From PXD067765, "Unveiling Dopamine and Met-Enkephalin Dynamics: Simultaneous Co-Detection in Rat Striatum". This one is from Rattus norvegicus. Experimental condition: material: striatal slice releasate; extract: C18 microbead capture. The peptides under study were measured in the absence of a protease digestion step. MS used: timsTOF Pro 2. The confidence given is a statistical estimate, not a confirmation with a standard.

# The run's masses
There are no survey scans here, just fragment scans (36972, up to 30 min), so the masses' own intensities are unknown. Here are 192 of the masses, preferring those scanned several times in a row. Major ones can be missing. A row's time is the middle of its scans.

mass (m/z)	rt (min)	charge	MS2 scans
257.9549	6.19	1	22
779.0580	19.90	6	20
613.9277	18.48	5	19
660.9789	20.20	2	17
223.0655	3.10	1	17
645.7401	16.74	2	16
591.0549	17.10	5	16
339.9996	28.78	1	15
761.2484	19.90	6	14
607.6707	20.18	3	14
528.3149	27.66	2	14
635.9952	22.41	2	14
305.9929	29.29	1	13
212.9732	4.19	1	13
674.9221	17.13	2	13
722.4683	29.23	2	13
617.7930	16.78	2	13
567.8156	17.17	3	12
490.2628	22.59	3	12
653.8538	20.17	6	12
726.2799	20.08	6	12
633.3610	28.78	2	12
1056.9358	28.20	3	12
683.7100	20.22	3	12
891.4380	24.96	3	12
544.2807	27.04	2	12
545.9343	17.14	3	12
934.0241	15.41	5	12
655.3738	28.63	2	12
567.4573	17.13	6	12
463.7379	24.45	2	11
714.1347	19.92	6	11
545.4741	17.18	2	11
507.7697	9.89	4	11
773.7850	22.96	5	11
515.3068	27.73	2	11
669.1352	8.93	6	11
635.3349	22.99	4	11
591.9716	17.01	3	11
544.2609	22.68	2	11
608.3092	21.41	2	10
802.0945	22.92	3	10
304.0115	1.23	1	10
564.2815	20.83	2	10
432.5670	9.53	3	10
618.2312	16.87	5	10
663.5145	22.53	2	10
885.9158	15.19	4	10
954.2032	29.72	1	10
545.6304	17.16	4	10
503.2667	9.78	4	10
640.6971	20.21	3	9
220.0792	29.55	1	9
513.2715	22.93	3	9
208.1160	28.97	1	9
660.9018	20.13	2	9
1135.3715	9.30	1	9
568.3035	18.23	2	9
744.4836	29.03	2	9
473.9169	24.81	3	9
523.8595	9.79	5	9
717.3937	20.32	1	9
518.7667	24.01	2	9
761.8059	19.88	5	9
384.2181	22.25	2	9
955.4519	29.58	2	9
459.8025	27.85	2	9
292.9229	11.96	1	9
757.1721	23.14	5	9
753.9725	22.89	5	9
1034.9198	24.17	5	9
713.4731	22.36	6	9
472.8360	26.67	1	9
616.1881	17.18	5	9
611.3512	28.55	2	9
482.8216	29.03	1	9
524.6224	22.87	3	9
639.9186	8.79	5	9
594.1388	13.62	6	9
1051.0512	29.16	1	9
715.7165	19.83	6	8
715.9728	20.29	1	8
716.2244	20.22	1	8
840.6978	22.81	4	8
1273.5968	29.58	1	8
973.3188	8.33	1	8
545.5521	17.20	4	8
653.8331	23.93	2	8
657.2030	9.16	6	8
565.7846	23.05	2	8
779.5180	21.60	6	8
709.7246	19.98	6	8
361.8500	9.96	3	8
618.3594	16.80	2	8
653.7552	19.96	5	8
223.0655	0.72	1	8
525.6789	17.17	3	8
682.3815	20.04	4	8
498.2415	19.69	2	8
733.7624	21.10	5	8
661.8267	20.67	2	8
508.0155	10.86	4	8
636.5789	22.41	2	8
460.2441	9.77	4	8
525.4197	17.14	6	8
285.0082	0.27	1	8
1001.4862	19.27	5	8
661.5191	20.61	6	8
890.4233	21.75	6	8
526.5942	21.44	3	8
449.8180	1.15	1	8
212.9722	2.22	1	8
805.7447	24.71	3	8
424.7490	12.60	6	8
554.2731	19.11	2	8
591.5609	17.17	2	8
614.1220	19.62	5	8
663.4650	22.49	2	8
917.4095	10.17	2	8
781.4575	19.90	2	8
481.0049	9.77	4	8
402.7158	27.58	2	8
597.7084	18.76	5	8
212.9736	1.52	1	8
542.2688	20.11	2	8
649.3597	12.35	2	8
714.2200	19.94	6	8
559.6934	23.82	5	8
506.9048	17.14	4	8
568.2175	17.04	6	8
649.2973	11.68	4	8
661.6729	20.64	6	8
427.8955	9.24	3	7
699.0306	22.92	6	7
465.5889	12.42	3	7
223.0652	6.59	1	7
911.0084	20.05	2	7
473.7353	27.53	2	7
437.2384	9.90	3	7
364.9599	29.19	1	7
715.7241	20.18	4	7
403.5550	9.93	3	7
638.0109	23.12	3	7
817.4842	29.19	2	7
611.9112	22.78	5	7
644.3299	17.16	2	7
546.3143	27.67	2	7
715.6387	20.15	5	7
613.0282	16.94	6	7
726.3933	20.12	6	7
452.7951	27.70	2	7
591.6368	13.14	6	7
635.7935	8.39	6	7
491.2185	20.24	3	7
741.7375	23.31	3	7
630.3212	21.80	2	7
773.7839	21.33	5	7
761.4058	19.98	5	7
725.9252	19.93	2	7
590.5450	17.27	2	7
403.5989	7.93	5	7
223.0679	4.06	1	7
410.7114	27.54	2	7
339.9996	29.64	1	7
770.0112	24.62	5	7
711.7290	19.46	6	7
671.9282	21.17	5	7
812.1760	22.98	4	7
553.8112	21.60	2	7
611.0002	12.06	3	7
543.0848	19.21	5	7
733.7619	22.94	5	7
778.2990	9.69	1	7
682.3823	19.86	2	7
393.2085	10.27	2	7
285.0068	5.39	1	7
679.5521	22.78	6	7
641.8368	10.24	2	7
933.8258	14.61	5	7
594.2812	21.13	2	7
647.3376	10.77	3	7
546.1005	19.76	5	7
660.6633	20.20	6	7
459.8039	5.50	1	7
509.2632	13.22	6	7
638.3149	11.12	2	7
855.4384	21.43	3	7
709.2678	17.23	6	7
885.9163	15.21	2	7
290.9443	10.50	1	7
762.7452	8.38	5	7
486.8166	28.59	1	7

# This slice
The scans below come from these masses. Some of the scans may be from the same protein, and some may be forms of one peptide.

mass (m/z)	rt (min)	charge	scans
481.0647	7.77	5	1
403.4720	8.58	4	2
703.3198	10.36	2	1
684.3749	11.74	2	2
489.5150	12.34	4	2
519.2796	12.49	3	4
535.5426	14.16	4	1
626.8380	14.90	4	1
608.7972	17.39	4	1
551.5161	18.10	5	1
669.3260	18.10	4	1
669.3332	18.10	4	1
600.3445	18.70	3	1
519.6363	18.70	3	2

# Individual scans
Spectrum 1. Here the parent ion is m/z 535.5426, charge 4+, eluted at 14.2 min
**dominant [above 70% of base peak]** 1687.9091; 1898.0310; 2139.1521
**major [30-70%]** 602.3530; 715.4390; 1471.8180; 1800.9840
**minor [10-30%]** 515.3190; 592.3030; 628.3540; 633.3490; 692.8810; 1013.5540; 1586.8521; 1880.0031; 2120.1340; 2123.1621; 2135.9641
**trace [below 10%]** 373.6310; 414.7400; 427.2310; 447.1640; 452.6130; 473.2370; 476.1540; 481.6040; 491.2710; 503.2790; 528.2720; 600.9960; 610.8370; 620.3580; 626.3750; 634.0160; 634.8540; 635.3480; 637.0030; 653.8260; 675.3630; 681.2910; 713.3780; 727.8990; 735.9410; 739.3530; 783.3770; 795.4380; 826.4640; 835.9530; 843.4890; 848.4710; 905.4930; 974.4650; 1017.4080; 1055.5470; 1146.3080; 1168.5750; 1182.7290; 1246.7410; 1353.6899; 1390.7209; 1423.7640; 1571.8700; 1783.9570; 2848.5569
Ion assignments:
| m/z | ion |
|---|---|
| 491.2710 | y13+++ |
| 515.3190 | y5+ |
| 600.9960 | y16+++ |
| 602.3530 | y6+ |
| 628.3540 | y11++ |
| 633.3490 | y17+++ |
| 692.8810 | y12++ |
| 715.4390 | y7+ |
| 727.8990 | y13-NH3++ |
| 826.4640 | y8-NH3+ |
| 835.9530 | y15-NH3++ |
| 843.4890 | y8+ |
| 1013.5540 | y18++ |
| 1168.5750 | b10+ |
| 1471.8180 | y13+ |
| 1586.8521 | y14+ |
| 1687.9091 | y15+ |
| 1783.9570 | y16-NH3+ |
| 1800.9840 | y16+ |
| 1880.0031 | b16+ |
| 1898.0310 | y17+ |
| 2139.1521 | prec+ |
Best candidate: [Acetyl]-AKPLTDSERQKQISVRGIA
Chance of being right: 99%
Source protein: Glycogen phosphorylase, brain form (Pygb, P53534)

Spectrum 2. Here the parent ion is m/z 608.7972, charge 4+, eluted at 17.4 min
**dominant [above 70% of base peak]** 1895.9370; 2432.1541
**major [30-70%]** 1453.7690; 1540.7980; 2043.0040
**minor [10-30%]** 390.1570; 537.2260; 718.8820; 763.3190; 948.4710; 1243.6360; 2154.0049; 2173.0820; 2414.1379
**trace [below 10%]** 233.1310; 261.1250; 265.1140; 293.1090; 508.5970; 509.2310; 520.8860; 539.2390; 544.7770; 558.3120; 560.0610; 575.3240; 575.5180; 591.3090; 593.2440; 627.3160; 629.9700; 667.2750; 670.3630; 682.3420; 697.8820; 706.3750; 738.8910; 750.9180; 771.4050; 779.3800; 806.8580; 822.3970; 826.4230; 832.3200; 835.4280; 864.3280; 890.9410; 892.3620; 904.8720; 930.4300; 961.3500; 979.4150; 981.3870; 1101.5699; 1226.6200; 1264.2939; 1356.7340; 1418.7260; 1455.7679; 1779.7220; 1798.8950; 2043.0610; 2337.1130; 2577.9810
Ion assignments:
| m/z | ion |
|---|---|
| 233.1310 | a2+ |
| 261.1250 | b2+ |
| 265.1140 | internal-YE-CO |
| 293.1090 | internal-YE |
| 390.1570 | b3+ |
| 509.2310 | a4+ |
| 537.2260 | b4+ |
| 718.8820 | y11-NH3++ |
| 763.3190 | b6+ |
| 826.4230 | y13-H2O++ |
| 835.4280 | y13++ |
| 890.9410 | y14-H2O++ |
| 892.3620 | b7+ |
| 948.4710 | y15++ |
| 1226.6200 | y9-NH3+ |
| 1243.6360 | y9+ |
| 1356.7340 | y10+ |
| 1453.7690 | y11+ |
| 1540.7980 | y12+ |
| 1798.8950 | y14+ |
| 1895.9370 | y15+ |
| 2043.0040 | y16+ |
| 2154.0049 | y17-H2O+ |
| 2432.1541 | prec+ |
Best candidate: PYEFPEESPIEQLEERRQR
Chance of being right: 99%
Source protein: AMP deaminase 2 (Ampd2, Q02356)

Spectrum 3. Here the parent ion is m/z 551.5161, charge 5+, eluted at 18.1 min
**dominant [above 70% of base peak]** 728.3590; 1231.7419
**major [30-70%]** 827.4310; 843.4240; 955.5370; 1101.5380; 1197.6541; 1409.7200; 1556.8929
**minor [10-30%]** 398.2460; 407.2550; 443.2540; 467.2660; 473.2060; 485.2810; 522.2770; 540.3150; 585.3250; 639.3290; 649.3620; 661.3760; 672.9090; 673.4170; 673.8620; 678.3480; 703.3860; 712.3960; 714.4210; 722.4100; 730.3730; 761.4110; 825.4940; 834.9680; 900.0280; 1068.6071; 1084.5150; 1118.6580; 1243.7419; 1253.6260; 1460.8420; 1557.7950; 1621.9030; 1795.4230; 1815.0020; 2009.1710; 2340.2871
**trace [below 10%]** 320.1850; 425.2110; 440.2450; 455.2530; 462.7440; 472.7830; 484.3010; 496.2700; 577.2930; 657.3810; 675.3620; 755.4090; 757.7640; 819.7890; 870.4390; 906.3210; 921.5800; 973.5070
Ion assignments:
| m/z | ion |
|---|---|
| 398.2460 | b3+ |
| 407.2550 | y3+ |
| 467.2660 | b4-H2O+ |
| 484.3010 | internal-RAKQ |
| 485.2810 | b4+ |
| 522.2770 | y4+ |
| 639.3290 | b11-NH3++ |
| 672.9090 | y11++ |
| 714.4210 | y18+++ |
| 728.3590 | b6+ |
| 761.4110 | y6-NH3+ |
| 827.4310 | b7+ |
| 834.9680 | y14-NH3++ |
| 900.0280 | y15++ |
| 955.5370 | b8+ |
| 1068.6071 | b9+ |
| 1118.6580 | y9+ |
| 1197.6541 | b10+ |
| 1231.7419 | y10+ |
| 1409.7200 | b12+ |
| 1556.8929 | y13+ |
| 2009.1710 | y17-NH3+ |
Best candidate: RQISQDVKLEPDILLRAKQDFLK
Chance of being right: 99%
Source protein: AMP deaminase 2 (Ampd2, Q02356)

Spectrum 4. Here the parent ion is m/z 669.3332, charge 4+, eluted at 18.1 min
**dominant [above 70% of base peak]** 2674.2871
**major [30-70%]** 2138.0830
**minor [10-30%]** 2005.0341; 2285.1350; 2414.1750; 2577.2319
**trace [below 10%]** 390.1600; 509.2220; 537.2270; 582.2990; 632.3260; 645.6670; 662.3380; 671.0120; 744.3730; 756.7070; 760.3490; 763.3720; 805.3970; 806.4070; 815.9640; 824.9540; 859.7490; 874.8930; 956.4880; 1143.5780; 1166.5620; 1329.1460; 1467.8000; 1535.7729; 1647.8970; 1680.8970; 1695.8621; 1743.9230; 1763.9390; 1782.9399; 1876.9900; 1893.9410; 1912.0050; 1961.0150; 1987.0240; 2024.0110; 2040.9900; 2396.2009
Relative to scan 2, the neutral mass is about 242.14 Da heavier. The peaks in common include scan 2's b3+ and b4+. Moved by the same mass, divided by the ion's charge: that scan's y12+ to 1782.9399 (y14+ here), y13++ to 956.4880 (y15++ here), y15+ to 2138.0830 (y17+ here), y16+ to 2285.1350 (y18+ here).
Ion assignments:
| m/z | ion |
|---|---|
| 390.1600 | b3+ |
| 537.2270 | b4+ |
| 805.3970 | b19+++ |
| 859.7490 | y20+++ |
| 956.4880 | y15++ |
| 1467.8000 | y11-H2O+ |
| 1695.8621 | y13+ |
| 1782.9399 | y14+ |
| 1893.9410 | y15-H2O+ |
| 1912.0050 | y15+ |
| 2024.0110 | y16-NH3+ |
| 2040.9900 | y16+ |
| 2138.0830 | y17+ |
| 2285.1350 | y18+ |
| 2396.2009 | b19-H2O+ |
| 2414.1750 | b19+ |
| 2577.2319 | y20+ |
| 2674.2871 | prec+ |
Best candidate: PYEFPEESPIEQLEERRQRLE
Chance of being right: 90%
Source protein: AMP deaminase 2 (Ampd2, Q02356)

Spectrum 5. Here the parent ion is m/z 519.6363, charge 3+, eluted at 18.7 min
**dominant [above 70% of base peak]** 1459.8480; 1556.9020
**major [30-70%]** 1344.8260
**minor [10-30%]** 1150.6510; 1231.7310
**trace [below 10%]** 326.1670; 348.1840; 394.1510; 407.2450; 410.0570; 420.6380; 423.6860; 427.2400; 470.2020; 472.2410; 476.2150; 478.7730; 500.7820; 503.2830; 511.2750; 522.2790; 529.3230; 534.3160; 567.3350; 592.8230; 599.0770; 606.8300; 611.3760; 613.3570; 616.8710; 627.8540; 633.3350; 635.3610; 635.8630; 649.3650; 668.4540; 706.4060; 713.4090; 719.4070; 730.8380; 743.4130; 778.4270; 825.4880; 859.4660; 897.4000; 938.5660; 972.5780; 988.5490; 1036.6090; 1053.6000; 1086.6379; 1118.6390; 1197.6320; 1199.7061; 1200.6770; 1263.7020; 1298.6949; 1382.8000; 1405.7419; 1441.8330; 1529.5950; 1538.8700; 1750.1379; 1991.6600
Compared with scan 3, this peptide measures about 1196.66 Da lighter. The peaks in common include that scan's y3+, y4+, y9+ and y10+.
Ion assignments:
| m/z | ion |
|---|---|
| 326.1670 | b3+ |
| 407.2450 | y3+ |
| 503.2830 | y8++ |
| 522.2790 | y4+ |
| 534.3160 | b5-H2O+ |
| 567.3350 | b10-NH3++ |
| 633.3350 | y5-NH3+ |
| 649.3650 | b11++ |
| 778.4270 | y6+ |
| 988.5490 | y8-NH3+ |
| 1118.6390 | y9+ |
| 1150.6510 | b10+ |
| 1231.7310 | y10+ |
| 1344.8260 | y11+ |
| 1441.8330 | y12-H2O+ |
| 1459.8480 | y12+ |
| 1556.9020 | prec+ |
Best candidate: PDILLRAKQDFLK
Chance of being right: 99%
Source protein: AMP deaminase 2 (Ampd2, Q02356)

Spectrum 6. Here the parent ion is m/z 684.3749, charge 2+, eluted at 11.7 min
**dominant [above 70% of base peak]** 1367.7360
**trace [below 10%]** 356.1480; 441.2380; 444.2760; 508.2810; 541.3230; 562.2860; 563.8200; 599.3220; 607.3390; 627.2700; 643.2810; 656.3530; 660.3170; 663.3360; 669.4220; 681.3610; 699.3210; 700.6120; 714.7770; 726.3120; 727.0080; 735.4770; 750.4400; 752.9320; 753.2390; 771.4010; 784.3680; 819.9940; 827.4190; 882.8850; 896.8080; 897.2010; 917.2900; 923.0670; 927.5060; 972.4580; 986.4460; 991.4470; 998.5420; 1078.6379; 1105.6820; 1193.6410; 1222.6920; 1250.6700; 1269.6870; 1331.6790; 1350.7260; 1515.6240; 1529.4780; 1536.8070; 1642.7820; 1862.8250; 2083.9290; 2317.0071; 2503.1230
Ion assignments:
| m/z | ion |
|---|---|
| 441.2380 | b5+ |
| 444.2760 | y4+ |
| 541.3230 | y5+ |
| 563.8200 | y10++ |
| 607.3390 | y11++ |
| 669.4220 | y6+ |
| 699.3210 | b7+ |
| 827.4190 | b8+ |
| 927.5060 | y8+ |
| 998.5420 | y9+ |
| 1250.6700 | b12+ |
| 1367.7360 | prec+ |
Best candidate: PGSKAEEKPPTKV
Chance of being right: 99%
Source protein: Sodium channel regulatory subunit beta-4 (Scn4b, Q7M730)

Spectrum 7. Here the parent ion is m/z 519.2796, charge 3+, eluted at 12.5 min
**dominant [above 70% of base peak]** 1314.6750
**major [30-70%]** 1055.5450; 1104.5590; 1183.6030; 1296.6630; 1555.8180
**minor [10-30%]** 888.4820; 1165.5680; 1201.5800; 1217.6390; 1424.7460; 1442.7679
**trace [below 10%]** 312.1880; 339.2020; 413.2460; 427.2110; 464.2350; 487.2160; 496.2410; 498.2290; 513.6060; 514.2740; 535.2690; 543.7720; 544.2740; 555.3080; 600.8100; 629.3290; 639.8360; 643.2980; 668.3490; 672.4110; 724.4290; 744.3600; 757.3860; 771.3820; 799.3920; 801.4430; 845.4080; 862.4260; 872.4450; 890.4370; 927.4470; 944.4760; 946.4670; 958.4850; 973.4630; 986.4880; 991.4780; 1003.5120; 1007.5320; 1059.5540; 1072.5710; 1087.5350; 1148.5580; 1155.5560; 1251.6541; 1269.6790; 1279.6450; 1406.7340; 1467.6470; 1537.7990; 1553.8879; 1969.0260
Against scan 1, the neutral mass is about 583.32 Da lighter. Moved by the same mass: scan 1's b16+ to 1296.6630 (b11+ here), y13+ to 888.4820 (y7+ here), y14+ to 1003.5120 (y8+ here), y16+ to 1217.6390 (y10+ here).
Ion assignments:
| m/z | ion |
|---|---|
| 312.1880 | internal-PLT |
| 339.2020 | b3+ |
| 427.2110 | internal-PLTD |
| 513.6060 | prec-NH3+++ |
| 543.7720 | y9-H2O++ |
| 544.2740 | y9-NH3++ |
| 600.8100 | y10-NH3++ |
| 639.8360 | b11-H2O++ |
| 668.3490 | b6+ |
| 672.4110 | y5+ |
| 801.4430 | y6+ |
| 888.4820 | y7+ |
| 986.4880 | y8-NH3+ |
| 1003.5120 | y8+ |
| 1087.5350 | y9-NH3+ |
| 1104.5590 | y9+ |
| 1217.6390 | y10+ |
| 1279.6450 | b11-NH3+ |
| 1296.6630 | b11+ |
| 1314.6750 | y11+ |
| 1406.7340 | b12-H2O+ |
| 1424.7460 | b12+ |
| 1442.7679 | y12+ |
| 1555.8180 | prec+ |
Best candidate: [Acetyl]-AKPLTDSERQKQI
Chance of being right: 99%
Source protein: Glycogen phosphorylase, brain form (Pygb, P53534)

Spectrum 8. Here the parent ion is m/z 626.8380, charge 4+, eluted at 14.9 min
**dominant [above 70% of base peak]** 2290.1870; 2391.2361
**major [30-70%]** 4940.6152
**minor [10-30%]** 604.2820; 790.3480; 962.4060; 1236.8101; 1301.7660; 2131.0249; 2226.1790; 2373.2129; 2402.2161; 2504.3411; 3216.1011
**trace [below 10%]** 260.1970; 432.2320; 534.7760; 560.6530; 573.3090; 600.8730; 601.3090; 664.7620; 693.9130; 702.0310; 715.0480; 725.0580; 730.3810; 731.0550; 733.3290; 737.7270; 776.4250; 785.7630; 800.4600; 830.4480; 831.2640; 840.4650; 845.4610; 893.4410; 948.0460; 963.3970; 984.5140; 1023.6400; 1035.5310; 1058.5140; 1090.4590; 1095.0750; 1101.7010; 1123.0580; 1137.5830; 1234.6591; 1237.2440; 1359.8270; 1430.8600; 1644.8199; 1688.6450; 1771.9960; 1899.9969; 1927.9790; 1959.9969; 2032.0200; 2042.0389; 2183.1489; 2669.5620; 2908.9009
Ion assignments:
| m/z | ion |
|---|---|
| 260.1970 | y2+ |
| 432.2320 | y4+ |
| 573.3090 | y21++++ |
| 604.2820 | y6+ |
| 730.3810 | y20+++ |
| 733.3290 | y7+ |
| 790.3480 | y8+ |
| 800.4600 | b14++ |
| 830.4480 | y16++ |
| 845.4610 | b7+ |
| 962.4060 | y10+ |
| 963.3970 | y10+ iso1 |
| 1090.4590 | y11+ |
| 1095.0750 | y20++ |
| 1123.0580 | b21++ |
| 1301.7660 | b11+ |
| 1771.9960 | b16+ |
| 2042.0389 | y19+ |
| 2226.1790 | y21-CH4SO+ |
| 2290.1870 | y21+ |
| 2373.2129 | y22-H2O+ |
| 2391.2361 | y22+ |
| 2504.3411 | prec+ |
Best candidate: LTTM[Oxidation]LLRIKKSIQGDGEGDGDLK
Chance of being right: 99%
Source protein: Beta-soluble NSF attachment protein (Napb, P85969)

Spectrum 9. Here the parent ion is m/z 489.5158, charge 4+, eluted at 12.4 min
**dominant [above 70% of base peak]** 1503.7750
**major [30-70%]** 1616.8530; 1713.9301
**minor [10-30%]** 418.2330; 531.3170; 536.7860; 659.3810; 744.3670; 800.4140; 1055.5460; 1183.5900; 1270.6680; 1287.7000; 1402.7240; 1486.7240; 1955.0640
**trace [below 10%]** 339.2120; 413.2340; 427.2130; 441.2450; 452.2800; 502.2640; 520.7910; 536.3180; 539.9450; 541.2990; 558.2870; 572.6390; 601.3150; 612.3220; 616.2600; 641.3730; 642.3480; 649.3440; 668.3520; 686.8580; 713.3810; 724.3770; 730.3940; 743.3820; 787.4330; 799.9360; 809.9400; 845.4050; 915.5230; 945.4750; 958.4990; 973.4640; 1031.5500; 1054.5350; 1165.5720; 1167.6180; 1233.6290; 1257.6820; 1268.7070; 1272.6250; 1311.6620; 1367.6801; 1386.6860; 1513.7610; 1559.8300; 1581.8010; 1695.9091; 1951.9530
Compared with scan 1, the neutral mass is about 184.11 Da lighter. Moved by the same mass: scan 1's y8+ to 659.3810 (y6+ here), y13+ to 1287.7000 (y11+ here), y14+ to 1402.7240 (y12+ here), y15+ to 1503.7750 (y13+ here), y16+ to 1616.8530 (y14+ here).
Ion assignments:
| m/z | ion |
|---|---|
| 418.2330 | y4+ |
| 427.2130 | internal-PLTD |
| 452.2800 | b4+ |
| 531.3170 | y5+ |
| 536.3180 | y9++ |
| 641.3730 | y6-H2O+ |
| 642.3480 | y6-NH3+ |
| 659.3810 | y6+ |
| 668.3520 | b6+ |
| 743.3820 | y13-H2O++ |
| 799.9360 | y14-H2O++ |
| 800.4140 | y14-NH3++ |
| 915.5230 | y8+ |
| 1270.6680 | y11-NH3+ |
| 1287.7000 | y11+ |
| 1402.7240 | y12+ |
| 1486.7240 | y13-NH3+ |
| 1503.7750 | y13+ |
| 1616.8530 | y14+ |
| 1695.9091 | y15-H2O+ |
| 1713.9301 | y15+ |
| 1955.0640 | prec+ |
Best candidate: [Acetyl]-AKPLTDSERQKQISVRG
Chance of being right: 99%
Source protein: Glycogen phosphorylase, brain form (Pygb, P53534)

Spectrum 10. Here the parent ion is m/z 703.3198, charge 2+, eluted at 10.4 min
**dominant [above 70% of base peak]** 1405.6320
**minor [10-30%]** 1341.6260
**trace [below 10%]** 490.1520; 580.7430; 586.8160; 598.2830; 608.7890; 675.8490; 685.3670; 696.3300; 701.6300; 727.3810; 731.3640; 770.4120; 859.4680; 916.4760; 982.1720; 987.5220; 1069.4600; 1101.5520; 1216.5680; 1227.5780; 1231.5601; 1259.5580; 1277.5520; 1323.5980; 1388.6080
Ion assignments:
| m/z | ion |
|---|---|
| 490.1520 | b4+ |
| 580.7430 | b10++ |
| 608.7890 | y11++ |
| 731.3640 | y6+ |
| 859.4680 | y7+ |
| 916.4760 | y8+ |
| 987.5220 | y9+ |
| 1101.5520 | y10+ |
| 1216.5680 | y11+ |
| 1231.5601 | a11+ |
| 1259.5580 | b11+ |
| 1405.6320 | prec+ |
Best candidate: [Acetyl]-M[Oxidation]DNAGKEREAVQ
Chance of being right: 99%
Source protein: Beta-soluble NSF attachment protein (Napb, P85969)

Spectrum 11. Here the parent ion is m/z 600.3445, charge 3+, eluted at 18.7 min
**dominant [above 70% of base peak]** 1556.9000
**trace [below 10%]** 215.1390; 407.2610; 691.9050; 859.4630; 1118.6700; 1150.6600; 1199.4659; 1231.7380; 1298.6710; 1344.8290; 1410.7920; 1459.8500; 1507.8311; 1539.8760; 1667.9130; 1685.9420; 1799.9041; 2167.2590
Relative to scan 5, this peptide measures about 242.12 Da heavier. Shared peaks include scan 5's y10+, y11+ and y12+.
Ion assignments:
| m/z | ion |
|---|---|
| 215.1390 | a2+ |
| 407.2610 | y3+ |
| 1231.7380 | y10+ |
| 1344.8290 | y11+ |
| 1459.8500 | y12+ |
| 1556.9000 | y13+ |
| 1685.9420 | y14+ |
Best candidate: LEPDILLRAKQDFLK
Chance of being right: 99%
Source protein: AMP deaminase 2 (Ampd2, Q02356)

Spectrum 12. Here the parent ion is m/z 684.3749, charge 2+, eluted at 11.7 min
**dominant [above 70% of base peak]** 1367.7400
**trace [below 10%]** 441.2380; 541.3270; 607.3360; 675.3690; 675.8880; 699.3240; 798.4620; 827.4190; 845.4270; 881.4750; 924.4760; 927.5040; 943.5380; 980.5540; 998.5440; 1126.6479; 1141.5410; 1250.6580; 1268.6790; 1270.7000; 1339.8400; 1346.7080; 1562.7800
The same precursor as scan 6 and at about the same time. Shared peaks include that scan's b5+, b7+, b8+, b12+, y5+, y8+, y9+ and y11++.
Ion assignments:
| m/z | ion |
|---|---|
| 441.2380 | b5+ |
| 541.3270 | y5+ |
| 607.3360 | y11++ |
| 675.3690 | prec-H2O++ |
| 699.3240 | b7+ |
| 798.4620 | y7+ |
| 827.4190 | b8+ |
| 924.4760 | b9+ |
| 927.5040 | y8+ |
| 998.5440 | y9+ |
| 1126.6479 | y10+ |
| 1250.6580 | b12+ |
| 1270.7000 | y12+ |
| 1367.7400 | prec+ |
Best candidate: PGSKAEEKPPTKV
Chance of being right: 99%
Source protein: Sodium channel regulatory subunit beta-4 (Scn4b, Q7M730)

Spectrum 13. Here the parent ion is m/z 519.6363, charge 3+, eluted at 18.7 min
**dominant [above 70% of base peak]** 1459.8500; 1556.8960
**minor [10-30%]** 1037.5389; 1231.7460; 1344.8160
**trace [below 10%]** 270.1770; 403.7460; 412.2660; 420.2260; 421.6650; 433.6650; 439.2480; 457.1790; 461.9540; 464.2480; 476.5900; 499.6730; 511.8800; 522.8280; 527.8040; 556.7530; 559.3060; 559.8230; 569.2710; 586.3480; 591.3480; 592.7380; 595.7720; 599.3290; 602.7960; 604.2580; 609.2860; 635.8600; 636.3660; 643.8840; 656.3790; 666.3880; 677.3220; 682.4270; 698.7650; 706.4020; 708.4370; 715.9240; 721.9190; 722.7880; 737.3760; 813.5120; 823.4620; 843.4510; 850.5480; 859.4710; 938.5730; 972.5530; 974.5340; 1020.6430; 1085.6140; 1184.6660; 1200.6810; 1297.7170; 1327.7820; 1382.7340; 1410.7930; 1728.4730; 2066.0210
Same precursor as scan 5 and at about the same time. The peaks in common include that scan's y10+, y11+ and y12+.
Ion assignments:
| m/z | ion |
|---|---|
| 439.2480 | b4+ |
| 559.8230 | y9++ |
| 708.4370 | b6+ |
| 721.9190 | y12-NH3++ |
| 1231.7460 | y10+ |
| 1297.7170 | b11+ |
| 1327.7820 | y11-NH3+ |
| 1344.8160 | y11+ |
| 1410.7930 | b12+ |
| 1459.8500 | y12+ |
| 1556.8960 | prec+ |
Best candidate: PDILLRAKQDFLK
Chance of being right: 95%
Source protein: AMP deaminase 2 (Ampd2, Q02356)

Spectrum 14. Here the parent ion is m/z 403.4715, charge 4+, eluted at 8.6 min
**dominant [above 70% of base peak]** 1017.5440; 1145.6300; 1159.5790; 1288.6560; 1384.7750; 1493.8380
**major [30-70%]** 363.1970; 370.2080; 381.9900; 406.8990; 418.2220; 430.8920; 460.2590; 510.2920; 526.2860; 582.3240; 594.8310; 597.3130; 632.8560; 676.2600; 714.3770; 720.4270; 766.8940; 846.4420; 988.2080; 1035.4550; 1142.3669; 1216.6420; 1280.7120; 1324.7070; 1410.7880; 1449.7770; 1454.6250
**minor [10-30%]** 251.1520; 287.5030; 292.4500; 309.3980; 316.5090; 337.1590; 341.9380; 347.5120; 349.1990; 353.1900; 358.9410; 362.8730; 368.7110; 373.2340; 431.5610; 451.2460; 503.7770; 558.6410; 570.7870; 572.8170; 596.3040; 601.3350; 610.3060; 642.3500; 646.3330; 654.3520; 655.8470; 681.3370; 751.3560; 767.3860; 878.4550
Ion assignments:
| m/z | ion |
|---|---|
| 418.2220 | y5+ |
| 642.3500 | b7+ |
| 1410.7880 | y17+ |
| 1493.8380 | b18+ |
Best candidate: TVVAEAAPAAAVAAASAAV
Chance of being right: 60%
Source protein: POTE ankyrin domain family member 1 (Potefam1l1, A0A8I6A697), if the peptide is right

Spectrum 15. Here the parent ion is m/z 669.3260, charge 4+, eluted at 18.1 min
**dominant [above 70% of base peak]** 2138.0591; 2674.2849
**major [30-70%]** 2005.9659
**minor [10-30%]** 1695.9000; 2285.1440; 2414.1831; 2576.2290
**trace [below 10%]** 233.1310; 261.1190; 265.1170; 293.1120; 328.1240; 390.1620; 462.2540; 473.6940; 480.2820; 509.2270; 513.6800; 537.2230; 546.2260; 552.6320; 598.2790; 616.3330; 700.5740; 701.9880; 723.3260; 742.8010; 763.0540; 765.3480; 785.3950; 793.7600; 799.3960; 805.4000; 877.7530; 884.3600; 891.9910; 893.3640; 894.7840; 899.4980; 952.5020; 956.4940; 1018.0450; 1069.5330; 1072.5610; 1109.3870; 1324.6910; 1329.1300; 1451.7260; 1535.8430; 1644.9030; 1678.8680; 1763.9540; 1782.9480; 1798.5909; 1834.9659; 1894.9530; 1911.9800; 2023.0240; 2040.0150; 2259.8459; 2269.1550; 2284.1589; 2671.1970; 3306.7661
The same precursor as scan 4 and at about the same time. Recurring here: scan 4's b4+, b19+, b19+++, y14+, y15+, y15++, y17+ and y18+.
Ion assignments:
| m/z | ion |
|---|---|
| 233.1310 | a2+ |
| 261.1190 | b2+ |
| 265.1170 | internal-YE-CO |
| 293.1120 | internal-YE |
| 390.1620 | b3+ |
| 537.2230 | b4+ |
| 805.4000 | b19+++ |
| 891.9910 | y14++ |
| 956.4940 | y15++ |
| 1069.5330 | y17++ |
| 1678.8680 | y13-NH3+ |
| 1695.9000 | y13+ |
| 1782.9480 | y14+ |
| 1894.9530 | y15-NH3+ |
| 1911.9800 | y15+ |
| 2023.0240 | y16-H2O+ |
| 2138.0591 | y17+ |
| 2285.1440 | y18+ |
| 2414.1831 | b19+ |
| 2674.2849 | prec+ |
Best candidate: PYEFPEESPIEQLEERRQRLE
Chance of being right: 90%
Source protein: AMP deaminase 2 (Ampd2, Q02356)

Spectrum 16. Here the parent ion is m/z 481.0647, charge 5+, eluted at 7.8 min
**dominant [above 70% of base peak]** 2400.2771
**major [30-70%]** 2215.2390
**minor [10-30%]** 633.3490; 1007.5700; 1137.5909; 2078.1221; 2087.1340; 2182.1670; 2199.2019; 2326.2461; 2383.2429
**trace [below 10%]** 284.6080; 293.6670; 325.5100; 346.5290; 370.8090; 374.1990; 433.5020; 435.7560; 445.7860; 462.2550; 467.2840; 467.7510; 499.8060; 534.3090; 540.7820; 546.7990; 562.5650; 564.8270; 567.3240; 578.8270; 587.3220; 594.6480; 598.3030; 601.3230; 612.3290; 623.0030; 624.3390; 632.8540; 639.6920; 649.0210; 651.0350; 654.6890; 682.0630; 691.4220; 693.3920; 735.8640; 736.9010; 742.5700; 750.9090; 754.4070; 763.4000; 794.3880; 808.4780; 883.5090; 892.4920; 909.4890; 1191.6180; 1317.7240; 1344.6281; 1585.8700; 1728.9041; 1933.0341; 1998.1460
Ion assignments:
| m/z | ion |
|---|---|
| 534.3090 | y13+++ |
| 624.3390 | y10-NH3++ |
| 632.8540 | y10++ |
| 736.9010 | y12++ |
| 1007.5700 | y8+ |
| 1137.5909 | b10+ |
| 2087.1340 | y17+ |
| 2215.2390 | y18+ |
| 2326.2461 | y19-H2O+ |
Best candidate: GEKSRDKKAHEKVTERRPLH
Chance of being right: 90%
Source protein: CCM2 scaffold protein (Ccm2, A0A8I5ZT10)

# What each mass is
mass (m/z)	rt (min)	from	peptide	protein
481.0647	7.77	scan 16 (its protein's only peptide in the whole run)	GEKSRDKKAHEKVTERRPLH	Ccm2 (rests on one peptide)
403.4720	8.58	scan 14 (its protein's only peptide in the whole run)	TVVAEAAPAAAVAAASAAV (uncertain)	Potefam1l1, if the peptide is right (rests on one peptide)
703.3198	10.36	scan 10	[Acetyl]-M[Oxidation]DNAGKEREAVQ	Napb
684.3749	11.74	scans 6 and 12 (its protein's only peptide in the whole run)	PGSKAEEKPPTKV	Scn4b (rests on one peptide)
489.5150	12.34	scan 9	[Acetyl]-AKPLTDSERQKQISVRG	Pygb
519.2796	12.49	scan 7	[Acetyl]-AKPLTDSERQKQI	Pygb
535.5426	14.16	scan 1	[Acetyl]-AKPLTDSERQKQISVRGIA	Pygb
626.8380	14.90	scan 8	LTTM[Oxidation]LLRIKKSIQGDGEGDGDLK	Napb
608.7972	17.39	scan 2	PYEFPEESPIEQLEERRQR	Ampd2
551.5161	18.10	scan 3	RQISQDVKLEPDILLRAKQDFLK	Ampd2
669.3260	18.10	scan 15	PYEFPEESPIEQLEERRQRLE	Ampd2
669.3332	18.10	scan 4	PYEFPEESPIEQLEERRQRLE	Ampd2
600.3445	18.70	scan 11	LEPDILLRAKQDFLK	Ampd2
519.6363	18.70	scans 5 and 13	PDILLRAKQDFLK	Ampd2

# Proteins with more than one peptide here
- Scans 1, 7 and 9: 3 peptides of Glycogen phosphorylase, brain form (Pygb, P53534). These scans cover residues 2-20 of its 838 residues.
- Scans 2, 3, 4, 5, 11, 13 and 15: 5 peptides of AMP deaminase 2 (Ampd2, Q02356). These scans cover residues 89-132 of its 824 residues.
- Scans 8 and 10: 2 peptides of Beta-soluble NSF attachment protein (Napb, P85969). These scans cover residues 1-12 and 275-297 of its 297 residues.